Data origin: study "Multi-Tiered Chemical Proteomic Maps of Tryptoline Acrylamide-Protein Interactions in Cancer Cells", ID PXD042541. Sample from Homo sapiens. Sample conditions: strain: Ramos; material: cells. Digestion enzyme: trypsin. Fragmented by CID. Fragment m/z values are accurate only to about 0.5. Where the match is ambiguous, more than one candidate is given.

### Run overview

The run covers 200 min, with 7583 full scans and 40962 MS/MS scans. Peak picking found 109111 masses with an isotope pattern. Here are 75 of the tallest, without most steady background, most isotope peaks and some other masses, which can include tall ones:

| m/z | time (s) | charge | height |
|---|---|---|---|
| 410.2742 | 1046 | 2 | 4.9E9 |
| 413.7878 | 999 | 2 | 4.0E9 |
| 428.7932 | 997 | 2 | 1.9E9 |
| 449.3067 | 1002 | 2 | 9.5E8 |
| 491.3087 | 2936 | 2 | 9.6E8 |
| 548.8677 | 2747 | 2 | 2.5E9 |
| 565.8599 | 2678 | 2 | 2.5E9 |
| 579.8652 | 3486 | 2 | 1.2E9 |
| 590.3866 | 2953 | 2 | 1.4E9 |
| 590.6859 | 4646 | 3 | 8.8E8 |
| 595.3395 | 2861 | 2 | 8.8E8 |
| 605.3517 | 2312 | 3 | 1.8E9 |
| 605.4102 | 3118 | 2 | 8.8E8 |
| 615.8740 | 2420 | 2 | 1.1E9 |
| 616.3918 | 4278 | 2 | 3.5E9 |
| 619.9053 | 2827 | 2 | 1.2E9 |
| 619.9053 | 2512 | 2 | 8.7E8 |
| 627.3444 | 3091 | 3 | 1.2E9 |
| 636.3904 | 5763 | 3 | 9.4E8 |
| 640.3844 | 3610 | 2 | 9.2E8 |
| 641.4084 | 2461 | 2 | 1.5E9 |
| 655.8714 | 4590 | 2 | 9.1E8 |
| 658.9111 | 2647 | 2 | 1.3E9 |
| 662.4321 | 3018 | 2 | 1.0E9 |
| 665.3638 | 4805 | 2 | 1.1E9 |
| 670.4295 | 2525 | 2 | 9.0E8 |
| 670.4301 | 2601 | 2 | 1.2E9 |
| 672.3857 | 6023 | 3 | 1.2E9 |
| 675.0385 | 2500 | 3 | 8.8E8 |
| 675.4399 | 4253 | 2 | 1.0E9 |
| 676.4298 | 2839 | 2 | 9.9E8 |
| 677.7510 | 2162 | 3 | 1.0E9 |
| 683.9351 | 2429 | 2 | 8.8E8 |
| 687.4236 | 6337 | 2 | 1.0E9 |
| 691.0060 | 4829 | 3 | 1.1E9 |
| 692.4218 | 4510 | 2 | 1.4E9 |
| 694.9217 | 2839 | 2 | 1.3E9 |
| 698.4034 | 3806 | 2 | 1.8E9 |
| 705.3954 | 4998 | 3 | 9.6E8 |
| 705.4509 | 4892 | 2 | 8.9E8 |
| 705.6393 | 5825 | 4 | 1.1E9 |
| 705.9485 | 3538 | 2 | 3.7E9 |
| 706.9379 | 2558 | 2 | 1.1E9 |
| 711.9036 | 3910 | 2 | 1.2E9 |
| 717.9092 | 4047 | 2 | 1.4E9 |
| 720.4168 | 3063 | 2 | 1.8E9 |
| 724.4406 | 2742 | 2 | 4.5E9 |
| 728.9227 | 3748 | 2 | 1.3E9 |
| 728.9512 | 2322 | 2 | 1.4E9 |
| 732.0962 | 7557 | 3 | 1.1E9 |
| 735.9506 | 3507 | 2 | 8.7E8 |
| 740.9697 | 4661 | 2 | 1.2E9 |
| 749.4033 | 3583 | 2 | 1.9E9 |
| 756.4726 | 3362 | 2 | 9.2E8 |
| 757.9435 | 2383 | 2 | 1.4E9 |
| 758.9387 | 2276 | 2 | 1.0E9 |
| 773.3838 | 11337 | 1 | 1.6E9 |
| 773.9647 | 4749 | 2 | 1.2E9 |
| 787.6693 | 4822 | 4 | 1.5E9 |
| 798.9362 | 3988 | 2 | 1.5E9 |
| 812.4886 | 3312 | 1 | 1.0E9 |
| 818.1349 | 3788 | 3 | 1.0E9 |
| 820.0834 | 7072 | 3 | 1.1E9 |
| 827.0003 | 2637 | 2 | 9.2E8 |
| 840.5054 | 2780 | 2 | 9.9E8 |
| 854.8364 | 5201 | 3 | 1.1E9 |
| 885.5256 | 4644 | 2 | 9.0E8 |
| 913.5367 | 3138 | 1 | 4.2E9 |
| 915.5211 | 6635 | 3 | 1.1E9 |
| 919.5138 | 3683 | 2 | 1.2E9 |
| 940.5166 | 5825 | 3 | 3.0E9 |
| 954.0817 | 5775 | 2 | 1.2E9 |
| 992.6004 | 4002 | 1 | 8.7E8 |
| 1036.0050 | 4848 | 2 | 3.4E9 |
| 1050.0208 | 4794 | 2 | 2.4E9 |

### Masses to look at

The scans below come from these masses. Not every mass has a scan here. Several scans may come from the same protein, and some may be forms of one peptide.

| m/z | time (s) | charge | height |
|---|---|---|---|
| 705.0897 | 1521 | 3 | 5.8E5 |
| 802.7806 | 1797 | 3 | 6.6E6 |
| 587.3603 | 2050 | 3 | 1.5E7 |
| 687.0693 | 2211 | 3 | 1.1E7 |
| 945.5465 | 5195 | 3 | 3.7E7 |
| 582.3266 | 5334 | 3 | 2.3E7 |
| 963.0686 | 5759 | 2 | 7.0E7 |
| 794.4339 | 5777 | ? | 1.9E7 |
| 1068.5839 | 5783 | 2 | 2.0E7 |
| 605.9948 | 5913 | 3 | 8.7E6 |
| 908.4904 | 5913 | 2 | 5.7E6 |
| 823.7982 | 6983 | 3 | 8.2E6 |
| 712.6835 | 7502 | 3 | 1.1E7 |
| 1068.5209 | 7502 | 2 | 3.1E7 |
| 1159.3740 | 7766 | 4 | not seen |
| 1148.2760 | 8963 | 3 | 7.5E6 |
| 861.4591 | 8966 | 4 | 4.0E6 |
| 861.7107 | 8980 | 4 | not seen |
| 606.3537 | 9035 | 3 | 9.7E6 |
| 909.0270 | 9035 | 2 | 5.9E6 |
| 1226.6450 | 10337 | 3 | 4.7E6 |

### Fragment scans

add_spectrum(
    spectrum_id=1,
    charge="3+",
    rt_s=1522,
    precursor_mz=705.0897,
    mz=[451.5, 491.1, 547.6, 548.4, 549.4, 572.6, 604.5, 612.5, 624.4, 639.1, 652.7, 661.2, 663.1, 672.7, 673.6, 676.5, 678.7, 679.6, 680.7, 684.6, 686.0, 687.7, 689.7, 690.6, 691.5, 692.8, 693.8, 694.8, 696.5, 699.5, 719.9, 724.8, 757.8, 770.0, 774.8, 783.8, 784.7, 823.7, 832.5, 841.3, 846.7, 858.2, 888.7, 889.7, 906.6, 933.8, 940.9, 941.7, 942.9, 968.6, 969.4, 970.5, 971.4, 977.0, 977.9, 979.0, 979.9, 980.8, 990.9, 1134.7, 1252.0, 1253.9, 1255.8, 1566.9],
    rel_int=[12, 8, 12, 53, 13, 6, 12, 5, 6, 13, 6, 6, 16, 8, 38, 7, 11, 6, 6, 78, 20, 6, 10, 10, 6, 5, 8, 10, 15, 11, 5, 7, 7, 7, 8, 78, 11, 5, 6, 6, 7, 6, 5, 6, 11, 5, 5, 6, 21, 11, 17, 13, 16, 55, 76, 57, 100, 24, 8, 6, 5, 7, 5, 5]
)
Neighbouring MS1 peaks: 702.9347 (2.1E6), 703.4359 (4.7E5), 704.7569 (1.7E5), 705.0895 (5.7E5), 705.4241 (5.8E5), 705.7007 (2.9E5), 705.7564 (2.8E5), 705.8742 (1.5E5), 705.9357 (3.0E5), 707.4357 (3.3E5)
Annotation: 451.5 = y(1); 491.1 = y(3)²⁺; 548.4 = b(2) or y(2); 604.5 = y(5)²⁺; 676.5 = b(3); 699.5 = precursor-H2O³⁺; 719.9 = y(7)²⁺; 783.8 = y(8)²⁺ or b(8)²⁺; 906.6 = b(5); 980.8 = y(3)
Rank 1: [+304.2071]-ENQTEINK[+304.2071]PK[+304.2071] 99%
Source protein: Abnormal spindle-like microcephaly-associated protein (ASPM, Q8IZT6)

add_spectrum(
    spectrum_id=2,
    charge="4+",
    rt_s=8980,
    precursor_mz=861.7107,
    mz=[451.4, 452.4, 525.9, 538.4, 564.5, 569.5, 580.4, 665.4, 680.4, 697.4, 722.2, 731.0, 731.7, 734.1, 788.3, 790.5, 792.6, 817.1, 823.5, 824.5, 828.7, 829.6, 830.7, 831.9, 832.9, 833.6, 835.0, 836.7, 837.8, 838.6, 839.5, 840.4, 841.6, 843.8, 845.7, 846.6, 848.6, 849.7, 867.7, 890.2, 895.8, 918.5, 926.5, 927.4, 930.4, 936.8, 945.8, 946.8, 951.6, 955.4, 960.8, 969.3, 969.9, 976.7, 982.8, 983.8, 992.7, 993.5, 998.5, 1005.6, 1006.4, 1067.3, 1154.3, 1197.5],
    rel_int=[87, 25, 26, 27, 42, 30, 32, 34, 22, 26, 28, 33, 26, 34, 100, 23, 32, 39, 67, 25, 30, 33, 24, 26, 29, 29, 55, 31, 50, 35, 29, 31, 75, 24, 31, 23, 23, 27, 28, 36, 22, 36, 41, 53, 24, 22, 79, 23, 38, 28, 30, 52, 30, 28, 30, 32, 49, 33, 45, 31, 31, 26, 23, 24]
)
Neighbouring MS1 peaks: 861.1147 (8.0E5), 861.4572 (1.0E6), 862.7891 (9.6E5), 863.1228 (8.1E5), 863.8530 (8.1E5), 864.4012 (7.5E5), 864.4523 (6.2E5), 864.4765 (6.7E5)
Annotation: 451.4 = y(1); 452.4 = y(1) M+1; 525.9 = y(6)²⁺; 564.5 = y(2); 569.5 = y(7)²⁺; 697.4 = b(3); 828.7 = y(12)-H2O²⁺; 832.9 = b(12)-H2O²⁺; 837.8 = y(12)²⁺; 945.8 = y(14)²⁺; 1197.5 = b(19)²⁺
Rank 1: [+304.2071]-DNYGLNQDLESESVNPILSPNQFLK[+304.2071] isolated at M+1 75% or [+304.2071]-DNYGLNQDLESESVN[+0.9840]PILSPNQFLK[+304.2071] 10% or none of these 15%
Source protein: Abnormal spindle-like microcephaly-associated protein (ASPM, Q8IZT6)

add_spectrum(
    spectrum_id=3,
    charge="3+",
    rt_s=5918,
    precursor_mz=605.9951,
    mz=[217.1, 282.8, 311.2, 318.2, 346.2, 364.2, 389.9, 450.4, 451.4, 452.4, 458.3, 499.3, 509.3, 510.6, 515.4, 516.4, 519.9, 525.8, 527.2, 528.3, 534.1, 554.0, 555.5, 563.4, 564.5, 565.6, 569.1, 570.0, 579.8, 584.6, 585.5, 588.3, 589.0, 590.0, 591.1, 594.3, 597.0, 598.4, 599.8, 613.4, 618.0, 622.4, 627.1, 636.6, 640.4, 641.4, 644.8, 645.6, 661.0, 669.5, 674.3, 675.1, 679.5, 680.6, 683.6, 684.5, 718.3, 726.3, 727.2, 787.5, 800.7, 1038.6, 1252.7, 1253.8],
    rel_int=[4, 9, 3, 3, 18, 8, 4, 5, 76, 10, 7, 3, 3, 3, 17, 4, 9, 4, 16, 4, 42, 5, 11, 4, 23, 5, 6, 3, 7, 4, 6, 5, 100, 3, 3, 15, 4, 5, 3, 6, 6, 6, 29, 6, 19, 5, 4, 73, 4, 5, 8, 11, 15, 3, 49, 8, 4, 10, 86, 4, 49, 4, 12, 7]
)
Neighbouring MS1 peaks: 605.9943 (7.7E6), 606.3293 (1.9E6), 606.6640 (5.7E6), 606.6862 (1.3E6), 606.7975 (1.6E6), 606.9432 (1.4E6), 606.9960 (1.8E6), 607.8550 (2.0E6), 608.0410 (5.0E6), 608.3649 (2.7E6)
Annotation: 217.1 = b(2); 282.8 = y(2)²⁺; 346.2 = b(3)-H2O; 364.2 = b(3); 389.9 = y(4)²⁺; 451.4 = y(1); 452.4 = y(1) M+1; 458.3 = y(5)²⁺; 499.3 = a(4); 509.3 = b(4)-H2O; 515.4 = y(6)²⁺; 519.9 = b(8)²⁺; 527.2 = b(4); 528.3 = b(4) M+1; 534.1 = y(10)³⁺; 564.5 = y(2); 565.6 = y(2) M+1; 589.0 = y(7)²⁺; 622.4 = b(5)-H2O; 627.1 = b(10)²⁺; 640.4 = b(5); 641.4 = b(5) M+1; 645.6 = y(8)²⁺; 679.5 = y(3); 680.6 = y(3) M+1; 683.6 = b(11)²⁺; 727.2 = y(9)²⁺; 787.5 = b(6); 800.7 = y(10)²⁺; 1038.6 = b(8); 1252.7 = b(10); 1253.8 = b(10) M+1
Rank 1: DTFYIFNHVDIK[+304.2071] 99%
Source protein: Transmembrane 9 superfamily member 2 (TM9SF2, Q99805)

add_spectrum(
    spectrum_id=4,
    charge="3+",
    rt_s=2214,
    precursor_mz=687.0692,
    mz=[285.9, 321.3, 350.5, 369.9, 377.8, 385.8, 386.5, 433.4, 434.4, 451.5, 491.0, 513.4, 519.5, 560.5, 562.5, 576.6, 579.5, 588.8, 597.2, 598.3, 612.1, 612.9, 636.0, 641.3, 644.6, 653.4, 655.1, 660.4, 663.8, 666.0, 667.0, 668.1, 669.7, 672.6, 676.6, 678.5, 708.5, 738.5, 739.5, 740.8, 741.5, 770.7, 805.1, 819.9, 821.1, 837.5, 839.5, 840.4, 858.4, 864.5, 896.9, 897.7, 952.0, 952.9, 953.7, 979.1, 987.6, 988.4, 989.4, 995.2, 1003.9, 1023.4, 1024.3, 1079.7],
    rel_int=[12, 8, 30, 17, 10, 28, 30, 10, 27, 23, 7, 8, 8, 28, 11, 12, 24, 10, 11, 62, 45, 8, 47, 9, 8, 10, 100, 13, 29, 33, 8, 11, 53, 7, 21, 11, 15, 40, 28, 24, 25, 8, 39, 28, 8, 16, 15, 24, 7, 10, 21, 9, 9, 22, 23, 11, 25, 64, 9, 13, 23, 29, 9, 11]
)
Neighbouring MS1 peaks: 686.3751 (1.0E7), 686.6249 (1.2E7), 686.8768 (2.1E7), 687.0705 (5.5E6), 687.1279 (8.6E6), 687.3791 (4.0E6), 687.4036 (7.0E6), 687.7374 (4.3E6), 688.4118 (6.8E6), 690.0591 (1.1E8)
Annotation: 285.9 = b(2)²⁺; 321.3 = b(3)²⁺; 377.8 = b(4)²⁺; 434.4 = b(5)²⁺ or y(1)-NH3; 451.5 = y(1); 491.0 = b(6)²⁺; 519.5 = b(7)²⁺; 576.6 = b(8)²⁺; 579.5 = y(2); 597.2 = y(8)²⁺; 612.1 = b(9)²⁺; 641.3 = b(3); 644.6 = y(9)-H2O²⁺; 653.4 = y(9)²⁺; 676.6 = b(10)²⁺; 708.5 = y(3); 740.8 = b(11)²⁺; 805.1 = b(12)²⁺; 837.5 = y(4); 1079.7 = y(7)
Rank 1: [+304.2071]-HQAILLGNAEEQK[+304.2071] 99%
Source protein: Abnormal spindle-like microcephaly-associated protein (ASPM, Q8IZT6)

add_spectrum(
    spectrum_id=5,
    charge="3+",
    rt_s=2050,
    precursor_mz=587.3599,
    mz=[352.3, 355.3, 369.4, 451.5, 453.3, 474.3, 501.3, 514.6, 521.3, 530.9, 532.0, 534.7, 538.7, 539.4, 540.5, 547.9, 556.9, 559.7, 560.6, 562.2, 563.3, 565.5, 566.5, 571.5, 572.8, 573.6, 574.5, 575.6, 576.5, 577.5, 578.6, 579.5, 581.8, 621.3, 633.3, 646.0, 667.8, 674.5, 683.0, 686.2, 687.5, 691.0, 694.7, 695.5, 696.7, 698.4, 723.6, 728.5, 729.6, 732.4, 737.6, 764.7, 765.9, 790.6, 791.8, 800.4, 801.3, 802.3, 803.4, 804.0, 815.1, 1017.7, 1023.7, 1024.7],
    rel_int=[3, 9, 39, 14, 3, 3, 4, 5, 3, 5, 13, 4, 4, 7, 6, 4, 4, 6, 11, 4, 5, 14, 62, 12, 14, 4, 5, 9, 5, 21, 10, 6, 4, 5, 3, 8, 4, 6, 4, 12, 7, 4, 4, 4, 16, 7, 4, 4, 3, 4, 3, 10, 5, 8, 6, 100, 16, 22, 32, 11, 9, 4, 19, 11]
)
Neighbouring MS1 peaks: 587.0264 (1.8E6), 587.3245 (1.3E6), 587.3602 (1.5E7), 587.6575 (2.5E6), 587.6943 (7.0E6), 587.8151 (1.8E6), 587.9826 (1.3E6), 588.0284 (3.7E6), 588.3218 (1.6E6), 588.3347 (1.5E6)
Annotation: 369.4 = y(3); 532.0 = b(4)²⁺; 646.0 = b(6)²⁺; 696.7 = b(7)²⁺; 698.4 = y(6); 737.6 = b(1); 1023.7 = y(9); 1024.7 = y(9) M+1
Rank 1: [+304.2071]-K[+304.2071]PVEDITPPR 85% or none of these 15%
Source protein: Gamma-tubulin complex component 2 (TUBGCP2, Q9BSJ2)

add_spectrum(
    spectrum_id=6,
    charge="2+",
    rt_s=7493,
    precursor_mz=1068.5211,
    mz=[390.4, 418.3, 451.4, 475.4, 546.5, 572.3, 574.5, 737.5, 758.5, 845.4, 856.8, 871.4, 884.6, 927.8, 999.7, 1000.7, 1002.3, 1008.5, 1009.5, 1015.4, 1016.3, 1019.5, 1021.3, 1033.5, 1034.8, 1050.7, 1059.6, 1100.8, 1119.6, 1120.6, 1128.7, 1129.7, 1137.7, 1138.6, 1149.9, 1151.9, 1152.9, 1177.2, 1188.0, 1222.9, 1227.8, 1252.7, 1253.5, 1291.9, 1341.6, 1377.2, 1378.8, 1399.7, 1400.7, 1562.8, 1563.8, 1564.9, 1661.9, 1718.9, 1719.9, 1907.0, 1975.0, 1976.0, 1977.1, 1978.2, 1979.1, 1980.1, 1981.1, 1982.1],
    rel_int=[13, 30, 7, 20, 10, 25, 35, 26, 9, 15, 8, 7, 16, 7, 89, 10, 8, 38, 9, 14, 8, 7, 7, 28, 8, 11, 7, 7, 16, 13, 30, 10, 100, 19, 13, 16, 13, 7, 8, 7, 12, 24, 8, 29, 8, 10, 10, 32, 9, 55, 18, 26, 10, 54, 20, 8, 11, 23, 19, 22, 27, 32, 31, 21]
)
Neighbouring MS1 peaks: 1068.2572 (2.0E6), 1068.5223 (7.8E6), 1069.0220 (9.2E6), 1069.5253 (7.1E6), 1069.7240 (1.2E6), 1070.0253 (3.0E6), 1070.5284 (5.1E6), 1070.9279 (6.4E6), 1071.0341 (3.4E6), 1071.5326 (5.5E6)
Annotation: 390.4 = a(1); 418.3 = b(1); 475.4 = b(2); 546.5 = a(3); 572.3 = y(4); 574.5 = b(3); 737.5 = b(4); 758.5 = y(6); 845.4 = y(7); 884.6 = b(5); 999.7 = b(6); 1000.7 = b(6) M+1; 1008.5 = y(8); 1009.5 = y(8) M+1; 1059.6 = precursor-H2O²⁺; 1100.8 = a(7); 1119.6 = y(9)-H2O; 1128.7 = b(7); 1129.7 = b(7) M+1; 1137.7 = y(9); 1138.6 = y(9) M+1; 1252.7 = y(10); 1253.5 = y(10) M+1; 1378.8 = b(9); 1399.7 = y(11); 1400.7 = y(11) M+1; 1562.8 = y(12); 1563.8 = y(12) M+1; 1564.9 = b(11); 1661.9 = y(13); 1718.9 = y(14); 1719.9 = y(14) M+1
Rank 1: [+304.2071]-LGVYFDEYSGESFYR 99%
Source protein: Probable arginine--tRNA ligase, mitochondrial (RARS2, Q5T160)

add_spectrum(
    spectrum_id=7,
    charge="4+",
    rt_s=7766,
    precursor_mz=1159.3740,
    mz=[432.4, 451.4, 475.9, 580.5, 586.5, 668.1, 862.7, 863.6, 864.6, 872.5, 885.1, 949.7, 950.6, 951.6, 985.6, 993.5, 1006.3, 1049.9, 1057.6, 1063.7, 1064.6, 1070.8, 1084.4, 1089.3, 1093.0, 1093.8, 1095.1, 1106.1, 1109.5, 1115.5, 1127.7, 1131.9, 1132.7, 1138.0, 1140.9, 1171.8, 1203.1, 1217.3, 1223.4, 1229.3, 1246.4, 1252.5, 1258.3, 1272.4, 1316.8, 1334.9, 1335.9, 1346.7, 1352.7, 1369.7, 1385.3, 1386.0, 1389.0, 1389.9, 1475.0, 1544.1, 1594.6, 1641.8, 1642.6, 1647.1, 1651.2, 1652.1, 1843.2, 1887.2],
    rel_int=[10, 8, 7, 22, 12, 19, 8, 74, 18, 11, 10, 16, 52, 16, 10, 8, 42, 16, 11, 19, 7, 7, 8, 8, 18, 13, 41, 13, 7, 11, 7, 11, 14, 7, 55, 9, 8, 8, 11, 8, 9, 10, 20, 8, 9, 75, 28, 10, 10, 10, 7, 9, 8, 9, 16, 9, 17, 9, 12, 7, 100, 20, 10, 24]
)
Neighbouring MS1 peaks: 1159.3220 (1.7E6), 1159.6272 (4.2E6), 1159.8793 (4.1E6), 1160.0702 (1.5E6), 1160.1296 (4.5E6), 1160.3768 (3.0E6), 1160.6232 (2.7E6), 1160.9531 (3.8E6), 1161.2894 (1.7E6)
Annotation: 432.4 = y(5)²⁺; 451.4 = y(1); 475.9 = y(6)²⁺; 580.5 = y(2); 586.5 = b(8)²⁺; 668.1 = y(10)²⁺; 863.6 = y(5); 864.6 = y(5) M+1; 885.1 = b(13)²⁺; 949.7 = b(14)²⁺; 950.6 = y(6); 951.6 = y(6) M+1; 1006.3 = b(15)²⁺; 1049.9 = b(16)²⁺; 1063.7 = y(7); 1064.6 = y(7) M+1; 1093.0 = b(17)²⁺; 1132.7 = y(8)-H2O; 1140.9 = b(18)-H2O²⁺; 1171.8 = b(8); 1316.8 = y(10)-H2O; 1334.9 = y(10); 1369.7 = y(24)²⁺; 1385.3 = b(23)²⁺; 1544.1 = b(26)²⁺; 1594.6 = b(27)²⁺; 1641.8 = b(28)-H2O²⁺; 1651.2 = b(28)²⁺; 1843.2 = b(32)²⁺
Rank 1: SK[+304.2071]PSEPIQPVNTWEISSLPSSTVTSETLPSSLSPSVEK[+304.2071] 90%
Source protein: Disks large homolog 1 (DLG1, Q12959)

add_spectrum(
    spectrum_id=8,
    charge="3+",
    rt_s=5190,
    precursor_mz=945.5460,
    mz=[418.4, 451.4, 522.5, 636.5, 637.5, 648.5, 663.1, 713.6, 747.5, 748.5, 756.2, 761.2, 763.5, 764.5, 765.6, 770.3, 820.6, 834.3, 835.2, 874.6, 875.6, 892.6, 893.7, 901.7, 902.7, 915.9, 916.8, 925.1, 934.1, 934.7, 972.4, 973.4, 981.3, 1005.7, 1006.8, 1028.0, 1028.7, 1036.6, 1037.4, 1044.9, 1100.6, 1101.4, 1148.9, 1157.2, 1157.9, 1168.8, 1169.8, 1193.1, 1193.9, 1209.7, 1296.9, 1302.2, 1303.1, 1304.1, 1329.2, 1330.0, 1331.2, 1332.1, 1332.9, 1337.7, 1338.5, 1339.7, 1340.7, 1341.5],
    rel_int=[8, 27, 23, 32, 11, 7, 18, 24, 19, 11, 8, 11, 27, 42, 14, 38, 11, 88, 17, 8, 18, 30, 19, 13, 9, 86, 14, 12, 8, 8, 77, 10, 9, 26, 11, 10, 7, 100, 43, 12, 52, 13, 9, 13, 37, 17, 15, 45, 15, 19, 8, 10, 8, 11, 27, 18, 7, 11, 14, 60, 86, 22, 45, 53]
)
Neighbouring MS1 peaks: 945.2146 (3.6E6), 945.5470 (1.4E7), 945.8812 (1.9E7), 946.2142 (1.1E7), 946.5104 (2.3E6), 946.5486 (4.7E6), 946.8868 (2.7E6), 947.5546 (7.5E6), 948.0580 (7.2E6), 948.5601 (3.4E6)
Annotation: 418.4 = b(1); 451.4 = y(1); 522.5 = y(2); 636.5 = y(3); 637.5 = y(3) M+1; 648.5 = b(3); 663.1 = b(6)²⁺; 713.6 = b(7)²⁺; 756.2 = y(10)²⁺; 761.2 = b(8)-H2O²⁺; 763.5 = b(4); 764.5 = y(4); 765.6 = y(4) M+1; 770.3 = b(8)²⁺; 820.6 = y(11)²⁺; 834.3 = b(9)²⁺; 874.6 = y(5)-H2O; 875.6 = y(5)-NH3; 892.6 = y(5); 893.7 = y(5) M+1; 915.9 = b(10)²⁺; 972.4 = b(11)²⁺; 1005.7 = y(6); 1006.8 = y(6) M+1; 1036.6 = y(12)²⁺ or b(12)²⁺; 1100.6 = b(13)²⁺; 1157.2 = b(14)²⁺; 1168.8 = y(7); 1169.8 = y(7) M+1; 1193.1 = b(15)²⁺; 1296.9 = y(8) or a(6)
Rank 1: [+304.2071]-LTEDK[+304.2071]ETLQYLQQNAK[+304.2071] 99%
Source protein: Gamma-tubulin complex component 2 (TUBGCP2, Q9BSJ2)

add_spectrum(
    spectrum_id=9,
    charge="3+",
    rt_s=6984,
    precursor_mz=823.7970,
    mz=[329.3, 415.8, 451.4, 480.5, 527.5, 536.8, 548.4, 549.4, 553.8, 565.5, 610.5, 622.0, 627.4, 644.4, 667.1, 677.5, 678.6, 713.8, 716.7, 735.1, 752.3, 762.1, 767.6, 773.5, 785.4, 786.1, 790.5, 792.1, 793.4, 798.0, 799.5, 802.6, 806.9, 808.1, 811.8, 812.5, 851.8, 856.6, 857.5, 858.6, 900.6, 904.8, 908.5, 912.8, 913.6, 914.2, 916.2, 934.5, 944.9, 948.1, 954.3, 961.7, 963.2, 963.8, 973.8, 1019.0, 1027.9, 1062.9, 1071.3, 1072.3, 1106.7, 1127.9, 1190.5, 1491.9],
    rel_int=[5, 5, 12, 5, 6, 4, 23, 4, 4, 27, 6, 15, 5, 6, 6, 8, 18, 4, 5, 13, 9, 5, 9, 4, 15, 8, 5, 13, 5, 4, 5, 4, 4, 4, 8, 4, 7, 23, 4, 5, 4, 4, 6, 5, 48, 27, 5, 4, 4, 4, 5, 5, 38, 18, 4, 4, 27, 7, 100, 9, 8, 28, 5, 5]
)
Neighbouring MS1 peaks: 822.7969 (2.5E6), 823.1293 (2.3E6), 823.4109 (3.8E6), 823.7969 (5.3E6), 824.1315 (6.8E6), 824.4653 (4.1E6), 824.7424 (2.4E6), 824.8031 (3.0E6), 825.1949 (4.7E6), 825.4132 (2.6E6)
Annotation: 329.3 = b(3); 451.4 = y(1); 480.5 = y(5)²⁺; 536.8 = y(6)²⁺; 565.5 = y(7)²⁺ or y(13)-H2O³⁺; 622.0 = y(8)²⁺; 627.4 = b(6)-NH3; 644.4 = b(6); 678.6 = y(9)²⁺; 735.1 = y(10)²⁺; 752.3 = y(18)³⁺; 785.4 = y(11)²⁺; 856.6 = y(13)²⁺; 900.6 = b(9); 913.6 = y(14)²⁺; 963.2 = y(15)²⁺; 1027.9 = y(16)²⁺; 1071.3 = y(17)²⁺; 1127.9 = y(18)²⁺
Rank 1: TNISEVNAATLLLGIENQHK[+304.2071] 99%
Source protein: Abnormal spindle-like microcephaly-associated protein (ASPM, Q8IZT6)

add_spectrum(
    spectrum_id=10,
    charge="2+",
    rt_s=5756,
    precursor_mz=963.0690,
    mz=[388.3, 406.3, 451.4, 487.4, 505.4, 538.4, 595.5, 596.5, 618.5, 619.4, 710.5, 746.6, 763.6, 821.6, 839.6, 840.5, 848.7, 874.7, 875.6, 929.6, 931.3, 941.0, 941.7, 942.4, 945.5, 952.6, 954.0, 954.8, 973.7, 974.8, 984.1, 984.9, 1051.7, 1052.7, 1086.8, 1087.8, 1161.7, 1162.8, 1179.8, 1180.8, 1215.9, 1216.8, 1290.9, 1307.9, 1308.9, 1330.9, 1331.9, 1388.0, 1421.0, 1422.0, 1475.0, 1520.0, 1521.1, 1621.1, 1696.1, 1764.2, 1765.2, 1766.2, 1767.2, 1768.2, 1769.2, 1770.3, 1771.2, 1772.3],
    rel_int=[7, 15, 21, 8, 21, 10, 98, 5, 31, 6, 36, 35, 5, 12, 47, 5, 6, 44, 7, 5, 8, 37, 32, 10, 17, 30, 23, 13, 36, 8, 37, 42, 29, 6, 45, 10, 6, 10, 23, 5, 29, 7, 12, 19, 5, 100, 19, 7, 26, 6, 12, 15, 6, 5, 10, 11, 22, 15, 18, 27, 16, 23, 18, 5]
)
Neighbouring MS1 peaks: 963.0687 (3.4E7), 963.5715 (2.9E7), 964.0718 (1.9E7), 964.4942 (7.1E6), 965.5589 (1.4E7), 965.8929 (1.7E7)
Annotation: 406.3 = b(1); 451.4 = y(1); 487.4 = b(2)-H2O; 505.4 = b(2); 538.4 = y(2); 595.5 = y(3); 596.5 = y(3) M+1; 618.5 = b(3); 619.4 = b(3) M+1; 710.5 = y(4); 746.6 = b(4); 821.6 = y(5)-H2O; 839.6 = y(5); 840.5 = y(5) M+1; 874.7 = b(5); 875.6 = b(5) M+1; 952.6 = y(6); 954.0 = precursor-H2O²⁺; 973.7 = b(6); 974.8 = b(6) M+1; 1051.7 = y(7); 1052.7 = y(7) M+1; 1086.8 = b(7); 1087.8 = b(7) M+1; 1161.7 = y(8)-H2O; 1162.8 = y(8)-NH3; 1179.8 = y(8); 1180.8 = y(8) M+1; 1215.9 = b(8); 1216.8 = b(8) M+1; 1290.9 = y(9)-NH3; 1307.9 = y(9); 1308.9 = y(9) M+1; 1330.9 = b(9); 1331.9 = b(9) M+1; 1388.0 = b(10); 1421.0 = y(10); 1422.0 = y(10) M+1; 1475.0 = b(11); 1520.0 = y(11); 1521.1 = y(11) M+1
Rank 1: [+304.2071]-TVLQQVIEDGSK[+304.2071] 99%
Source protein: Probable arginine--tRNA ligase, mitochondrial (RARS2, Q5T160)

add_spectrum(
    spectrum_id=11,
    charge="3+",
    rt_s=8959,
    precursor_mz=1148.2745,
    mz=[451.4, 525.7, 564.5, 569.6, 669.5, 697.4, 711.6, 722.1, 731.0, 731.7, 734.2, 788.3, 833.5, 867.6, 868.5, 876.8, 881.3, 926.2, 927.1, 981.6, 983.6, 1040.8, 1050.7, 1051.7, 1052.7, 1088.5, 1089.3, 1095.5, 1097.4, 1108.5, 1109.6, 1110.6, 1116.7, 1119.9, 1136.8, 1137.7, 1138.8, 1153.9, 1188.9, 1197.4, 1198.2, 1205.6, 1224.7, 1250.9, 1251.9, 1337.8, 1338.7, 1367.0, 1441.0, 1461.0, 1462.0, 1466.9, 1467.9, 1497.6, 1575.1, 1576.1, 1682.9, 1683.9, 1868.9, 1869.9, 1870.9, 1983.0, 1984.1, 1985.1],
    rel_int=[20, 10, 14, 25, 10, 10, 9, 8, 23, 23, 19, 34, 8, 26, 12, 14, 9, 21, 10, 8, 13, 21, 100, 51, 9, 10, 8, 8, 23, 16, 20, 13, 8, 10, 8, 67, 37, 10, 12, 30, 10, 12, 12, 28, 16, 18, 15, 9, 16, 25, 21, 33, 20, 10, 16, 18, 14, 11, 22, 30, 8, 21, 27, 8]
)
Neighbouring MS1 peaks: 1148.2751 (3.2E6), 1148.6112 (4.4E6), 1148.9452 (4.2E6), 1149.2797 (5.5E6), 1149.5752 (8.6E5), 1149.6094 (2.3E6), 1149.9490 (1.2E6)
Annotation: 451.4 = y(1); 564.5 = y(2); 569.6 = y(7)²⁺; 669.5 = a(3) or b(9)²⁺; 697.4 = b(3); 711.6 = y(3); 722.1 = y(10)-H2O²⁺; 731.0 = y(10)²⁺; 788.3 = y(11)²⁺; 867.6 = b(5); 868.5 = b(5) M+1; 881.3 = y(13)²⁺; 926.2 = b(14)-H2O²⁺; 981.6 = b(6); 1040.8 = b(16)²⁺; 1050.7 = y(6); 1051.7 = y(6) M+1; 1097.4 = b(17)²⁺; 1109.6 = b(7); 1110.6 = b(7) M+1; 1137.7 = y(7); 1138.8 = y(7) M+1; 1153.9 = b(18)²⁺; 1197.4 = b(19)²⁺; 1224.7 = b(8); 1250.9 = y(8); 1251.9 = y(8) M+1; 1337.8 = b(9); 1338.7 = b(9) M+1; 1367.0 = b(22)²⁺; 1461.0 = y(10); 1462.0 = y(10) M+1; 1466.9 = b(10); 1467.9 = b(10) M+1; 1575.1 = y(11); 1576.1 = y(11) M+1; 1682.9 = b(12); 1683.9 = b(12) M+1; 1868.9 = b(14); 1869.9 = b(14) M+1; 1983.0 = b(15); 1984.1 = b(15) M+1
Rank 1: [+304.2071]-DNYGLNQDLESESVNPILSPNQFLK[+304.2071] 99%
Source protein: Abnormal spindle-like microcephaly-associated protein (ASPM, Q8IZT6)

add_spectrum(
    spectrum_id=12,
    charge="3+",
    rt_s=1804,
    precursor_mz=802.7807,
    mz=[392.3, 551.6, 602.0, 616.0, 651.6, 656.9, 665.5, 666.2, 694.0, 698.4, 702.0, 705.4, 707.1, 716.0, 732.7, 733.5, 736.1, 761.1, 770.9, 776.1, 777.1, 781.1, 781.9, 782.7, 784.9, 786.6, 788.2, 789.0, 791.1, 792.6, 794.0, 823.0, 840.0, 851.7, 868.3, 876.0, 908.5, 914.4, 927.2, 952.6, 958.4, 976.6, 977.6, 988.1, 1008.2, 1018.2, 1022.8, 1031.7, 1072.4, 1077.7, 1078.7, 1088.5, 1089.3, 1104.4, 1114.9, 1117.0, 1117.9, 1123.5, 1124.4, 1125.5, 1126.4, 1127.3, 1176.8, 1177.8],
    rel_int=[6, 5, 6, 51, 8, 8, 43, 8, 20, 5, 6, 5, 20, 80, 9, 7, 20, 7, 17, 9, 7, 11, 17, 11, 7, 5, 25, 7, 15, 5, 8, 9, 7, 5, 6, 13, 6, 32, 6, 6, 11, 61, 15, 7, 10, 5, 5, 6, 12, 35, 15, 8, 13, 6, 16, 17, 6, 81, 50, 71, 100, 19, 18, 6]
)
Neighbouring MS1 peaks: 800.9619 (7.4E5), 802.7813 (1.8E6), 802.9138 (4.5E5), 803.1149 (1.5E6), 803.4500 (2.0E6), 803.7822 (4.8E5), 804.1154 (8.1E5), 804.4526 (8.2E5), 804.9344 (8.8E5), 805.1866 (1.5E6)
Annotation: 392.3 = b(1); 551.6 = b(4)²⁺; 616.0 = b(5)²⁺; 665.5 = b(6)²⁺; 705.4 = y(7); 716.0 = b(7)²⁺; 792.6 = y(8); 851.7 = b(10)²⁺; 952.6 = b(12)²⁺; 976.6 = y(10); 977.6 = y(10) M+1; 1008.2 = y(16)²⁺; 1031.7 = b(14)²⁺; 1072.4 = b(15)-H2O²⁺; 1077.7 = y(11); 1078.7 = y(11) M+1; 1117.0 = b(16)²⁺; 1176.8 = y(12); 1177.8 = y(12) M+1
Rank 1: [+304.2071]-SYK[+304.2071]NEVTPSSTTASVAR 99%
Source protein: Abnormal spindle-like microcephaly-associated protein (ASPM, Q8IZT6)

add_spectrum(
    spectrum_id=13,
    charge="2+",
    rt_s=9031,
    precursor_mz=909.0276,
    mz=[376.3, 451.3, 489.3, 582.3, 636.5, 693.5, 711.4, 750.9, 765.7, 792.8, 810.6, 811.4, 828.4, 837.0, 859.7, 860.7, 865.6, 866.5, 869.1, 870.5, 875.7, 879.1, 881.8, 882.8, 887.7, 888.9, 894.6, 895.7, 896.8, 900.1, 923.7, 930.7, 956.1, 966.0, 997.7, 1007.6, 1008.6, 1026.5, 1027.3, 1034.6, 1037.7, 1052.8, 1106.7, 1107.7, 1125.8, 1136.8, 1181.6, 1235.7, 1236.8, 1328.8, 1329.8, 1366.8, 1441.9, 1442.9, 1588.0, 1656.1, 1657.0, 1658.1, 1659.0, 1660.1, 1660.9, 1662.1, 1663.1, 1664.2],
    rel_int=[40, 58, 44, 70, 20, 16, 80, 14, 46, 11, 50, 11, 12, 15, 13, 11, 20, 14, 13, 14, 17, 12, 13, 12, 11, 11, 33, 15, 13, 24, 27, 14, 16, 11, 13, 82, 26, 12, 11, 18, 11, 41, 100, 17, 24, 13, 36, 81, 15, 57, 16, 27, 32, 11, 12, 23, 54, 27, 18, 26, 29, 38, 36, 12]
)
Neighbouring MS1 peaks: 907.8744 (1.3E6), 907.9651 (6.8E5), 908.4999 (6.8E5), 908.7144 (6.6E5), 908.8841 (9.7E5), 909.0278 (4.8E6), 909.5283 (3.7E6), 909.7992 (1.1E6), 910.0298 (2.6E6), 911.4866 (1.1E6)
Annotation: 376.3 = b(1); 451.3 = y(1); 489.3 = b(2); 582.3 = y(2); 636.5 = b(3); 693.5 = y(3)-H2O; 711.4 = y(3); 765.7 = b(4); 810.6 = y(4); 811.4 = y(4) M+1; 894.6 = b(5); 895.7 = b(5) M+1; 900.1 = precursor-H2O²⁺; 923.7 = y(5); 1007.6 = b(6); 1008.6 = b(6) M+1; 1034.6 = y(6)-H2O; 1052.8 = y(6); 1106.7 = b(7); 1107.7 = b(7) M+1; 1181.6 = y(7); 1235.7 = b(8); 1236.8 = b(8) M+1; 1328.8 = y(8); 1329.8 = y(8) M+1; 1366.8 = b(9); 1441.9 = y(9); 1442.9 = y(9) M+1
Rank 1: [+304.2071]-AIFEELVEMK[+304.2071] 99%
Source protein: Abnormal spindle-like microcephaly-associated protein (ASPM, Q8IZT6)

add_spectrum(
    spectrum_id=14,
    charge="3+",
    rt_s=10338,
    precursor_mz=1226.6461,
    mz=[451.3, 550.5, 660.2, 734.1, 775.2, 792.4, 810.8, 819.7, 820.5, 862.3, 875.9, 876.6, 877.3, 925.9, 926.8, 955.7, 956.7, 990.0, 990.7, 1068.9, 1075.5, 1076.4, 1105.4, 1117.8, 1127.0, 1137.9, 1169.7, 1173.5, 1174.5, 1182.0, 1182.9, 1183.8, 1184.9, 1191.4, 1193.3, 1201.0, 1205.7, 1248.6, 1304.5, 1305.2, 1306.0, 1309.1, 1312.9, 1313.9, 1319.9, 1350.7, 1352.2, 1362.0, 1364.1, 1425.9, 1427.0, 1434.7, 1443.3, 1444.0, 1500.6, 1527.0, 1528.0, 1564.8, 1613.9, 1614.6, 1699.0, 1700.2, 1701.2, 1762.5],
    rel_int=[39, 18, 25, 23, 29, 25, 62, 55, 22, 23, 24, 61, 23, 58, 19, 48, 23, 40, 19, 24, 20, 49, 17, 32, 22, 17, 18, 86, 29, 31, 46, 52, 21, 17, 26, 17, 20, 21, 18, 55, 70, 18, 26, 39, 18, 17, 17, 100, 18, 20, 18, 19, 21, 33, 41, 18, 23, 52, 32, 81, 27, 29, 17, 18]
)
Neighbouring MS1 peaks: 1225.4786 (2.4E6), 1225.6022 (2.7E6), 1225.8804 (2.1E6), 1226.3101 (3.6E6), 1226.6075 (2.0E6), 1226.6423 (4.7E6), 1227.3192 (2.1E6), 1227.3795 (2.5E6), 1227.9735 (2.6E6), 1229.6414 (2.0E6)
Annotation: 451.3 = y(1); 550.5 = y(2); 734.1 = b(9)²⁺; 792.4 = y(4); 875.9 = y(20)³⁺; 876.6 = b(12)²⁺; 925.9 = b(13)²⁺; 955.7 = y(5); 956.7 = y(5) M+1; 990.0 = b(14)²⁺; 1068.9 = y(6); 1076.4 = b(16)²⁺; 1117.8 = b(17)-H2O²⁺; 1127.0 = b(17)²⁺; 1182.9 = b(7) or b(18)²⁺; 1183.8 = y(7); 1184.9 = y(7) M+1; 1248.6 = y(19)²⁺; 1305.2 = b(20)²⁺; 1312.9 = y(8) or y(20)²⁺; 1319.9 = b(8); 1362.0 = b(21)²⁺; 1425.9 = y(9); 1427.0 = y(9) M+1; 1443.3 = b(22)²⁺; 1500.6 = b(23)²⁺; 1527.0 = y(10); 1613.9 = b(25)²⁺; 1699.0 = y(12)
Rank 1: [+304.2071]-LEQ[+0.9840]EFTEHFTAIVQGDTLEDIYNQVK[+304.2071] isolated at M+1 75% or [+304.2071]-LEQEFTEHFTAIVQ[+0.9840]GDTLEDIYNQVK[+304.2071] isolated at M+1 15%
Source protein: Disks large homolog 1 (DLG1, Q12959)

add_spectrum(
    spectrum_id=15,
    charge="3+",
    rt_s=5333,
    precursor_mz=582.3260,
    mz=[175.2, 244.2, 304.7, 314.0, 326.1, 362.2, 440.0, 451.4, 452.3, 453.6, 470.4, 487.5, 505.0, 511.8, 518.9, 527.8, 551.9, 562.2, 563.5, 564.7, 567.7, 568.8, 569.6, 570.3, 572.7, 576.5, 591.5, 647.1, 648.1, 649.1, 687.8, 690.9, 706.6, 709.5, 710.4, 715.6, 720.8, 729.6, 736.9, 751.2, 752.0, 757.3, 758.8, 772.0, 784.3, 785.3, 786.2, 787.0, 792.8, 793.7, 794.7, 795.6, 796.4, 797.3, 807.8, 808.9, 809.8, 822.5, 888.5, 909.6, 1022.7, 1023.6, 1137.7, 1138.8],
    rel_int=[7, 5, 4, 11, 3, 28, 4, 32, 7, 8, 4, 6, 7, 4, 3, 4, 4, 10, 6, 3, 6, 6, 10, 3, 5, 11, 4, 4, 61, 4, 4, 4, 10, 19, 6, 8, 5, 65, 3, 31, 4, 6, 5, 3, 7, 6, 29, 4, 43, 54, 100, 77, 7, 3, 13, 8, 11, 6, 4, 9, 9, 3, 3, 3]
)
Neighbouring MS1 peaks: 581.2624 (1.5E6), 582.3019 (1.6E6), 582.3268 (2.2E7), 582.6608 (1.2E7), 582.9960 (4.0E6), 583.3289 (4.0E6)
Annotation: 175.2 = y(1); 362.2 = b(3)²⁺; 451.4 = y(3); 518.9 = b(6)²⁺; 569.6 = y(9)²⁺; 576.5 = precursor-H2O³⁺; 591.5 = b(2)-NH3; 648.1 = b(8)²⁺; 706.6 = b(3)-NH3; 709.5 = y(5); 710.4 = y(5) M+1; 729.6 = b(9)²⁺; 786.2 = b(10)²⁺; 822.5 = y(6); 909.6 = y(7); 1022.7 = y(8); 1023.6 = y(8) M+1; 1137.7 = y(9)
Rank 1: [+304.2071]-FRDLSIEEYIR 99%
Source protein: Probable arginine--tRNA ligase, mitochondrial (RARS2, Q5T160)

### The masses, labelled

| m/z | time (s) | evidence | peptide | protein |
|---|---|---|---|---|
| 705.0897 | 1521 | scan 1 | [+304.2071]-ENQTEINK[+304.2071]PK[+304.2071] | ASPM |
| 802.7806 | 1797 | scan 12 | [+304.2071]-SYK[+304.2071]NEVTPSSTTASVAR | ASPM |
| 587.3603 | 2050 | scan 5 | [+304.2071]-K[+304.2071]PVEDITPPR | TUBGCP2 |
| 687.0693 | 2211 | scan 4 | [+304.2071]-HQAILLGNAEEQK[+304.2071] | ASPM |
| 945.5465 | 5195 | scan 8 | [+304.2071]-LTEDK[+304.2071]ETLQYLQQNAK[+304.2071] | TUBGCP2 |
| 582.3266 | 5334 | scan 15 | [+304.2071]-FRDLSIEEYIR | RARS2 |
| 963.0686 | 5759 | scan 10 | [+304.2071]-TVLQQVIEDGSK[+304.2071] | RARS2 |
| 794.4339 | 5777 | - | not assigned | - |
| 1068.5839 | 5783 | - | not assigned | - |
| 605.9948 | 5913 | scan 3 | DTFYIFNHVDIK[+304.2071] | TM9SF2 |
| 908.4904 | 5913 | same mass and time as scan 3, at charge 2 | DTFYIFNHVDIK[+304.2071] | TM9SF2 |
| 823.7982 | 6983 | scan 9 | TNISEVNAATLLLGIENQHK[+304.2071] | ASPM |
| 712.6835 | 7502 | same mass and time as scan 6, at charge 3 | [+304.2071]-LGVYFDEYSGESFYR | RARS2 |
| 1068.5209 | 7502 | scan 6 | [+304.2071]-LGVYFDEYSGESFYR | RARS2 |
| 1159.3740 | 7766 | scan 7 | SK[+304.2071]PSEPIQPVNTWEISSLPSSTVTSETLPSSLSPSVEK[+304.2071] | DLG1 |
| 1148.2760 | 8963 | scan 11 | [+304.2071]-DNYGLNQDLESESVNPILSPNQFLK[+304.2071] | ASPM |
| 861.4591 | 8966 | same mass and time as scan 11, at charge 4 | [+304.2071]-DNYGLNQDLESESVNPILSPNQFLK[+304.2071] | ASPM |
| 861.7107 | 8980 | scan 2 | [+304.2071]-DNYGLNQDLESESVNPILSPNQFLK[+304.2071] isolated at M+1 (uncertain) | ASPM |
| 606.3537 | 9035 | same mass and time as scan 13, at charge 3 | [+304.2071]-AIFEELVEMK[+304.2071] | ASPM |
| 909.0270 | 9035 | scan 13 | [+304.2071]-AIFEELVEMK[+304.2071] | ASPM |
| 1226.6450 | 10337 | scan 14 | [+304.2071]-LEQ[+0.9840]EFTEHFTAIVQGDTLEDIYNQVK[+304.2071] isolated at M+1 (uncertain) | DLG1 |

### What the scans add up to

- Scans 1, 2, 4, 9, 11, 12 and 13: 6 peptides of Abnormal spindle-like microcephaly-associated protein (ASPM, Q8IZT6). These scans cover residues 132-144, 374-398, 449-458, 507-516, 557-573 and 720-739 of its 3477 residues.
- Scans 5 and 8: 2 peptides of Gamma-tubulin complex component 2 (TUBGCP2, Q9BSJ2). These scans cover residues 88-103 and 541-550 of its 902 residues.
- Scans 6, 10 and 15: 3 peptides of Probable arginine--tRNA ligase, mitochondrial (RARS2, Q5T160). These scans cover residues 100-111, 244-254 and 259-273 of its 578 residues.
- Scans 7 and 14: 2 peptides of Disks large homolog 1 (DLG1, Q12959). These scans cover residues 70-107 and 860-885 of its 904 residues.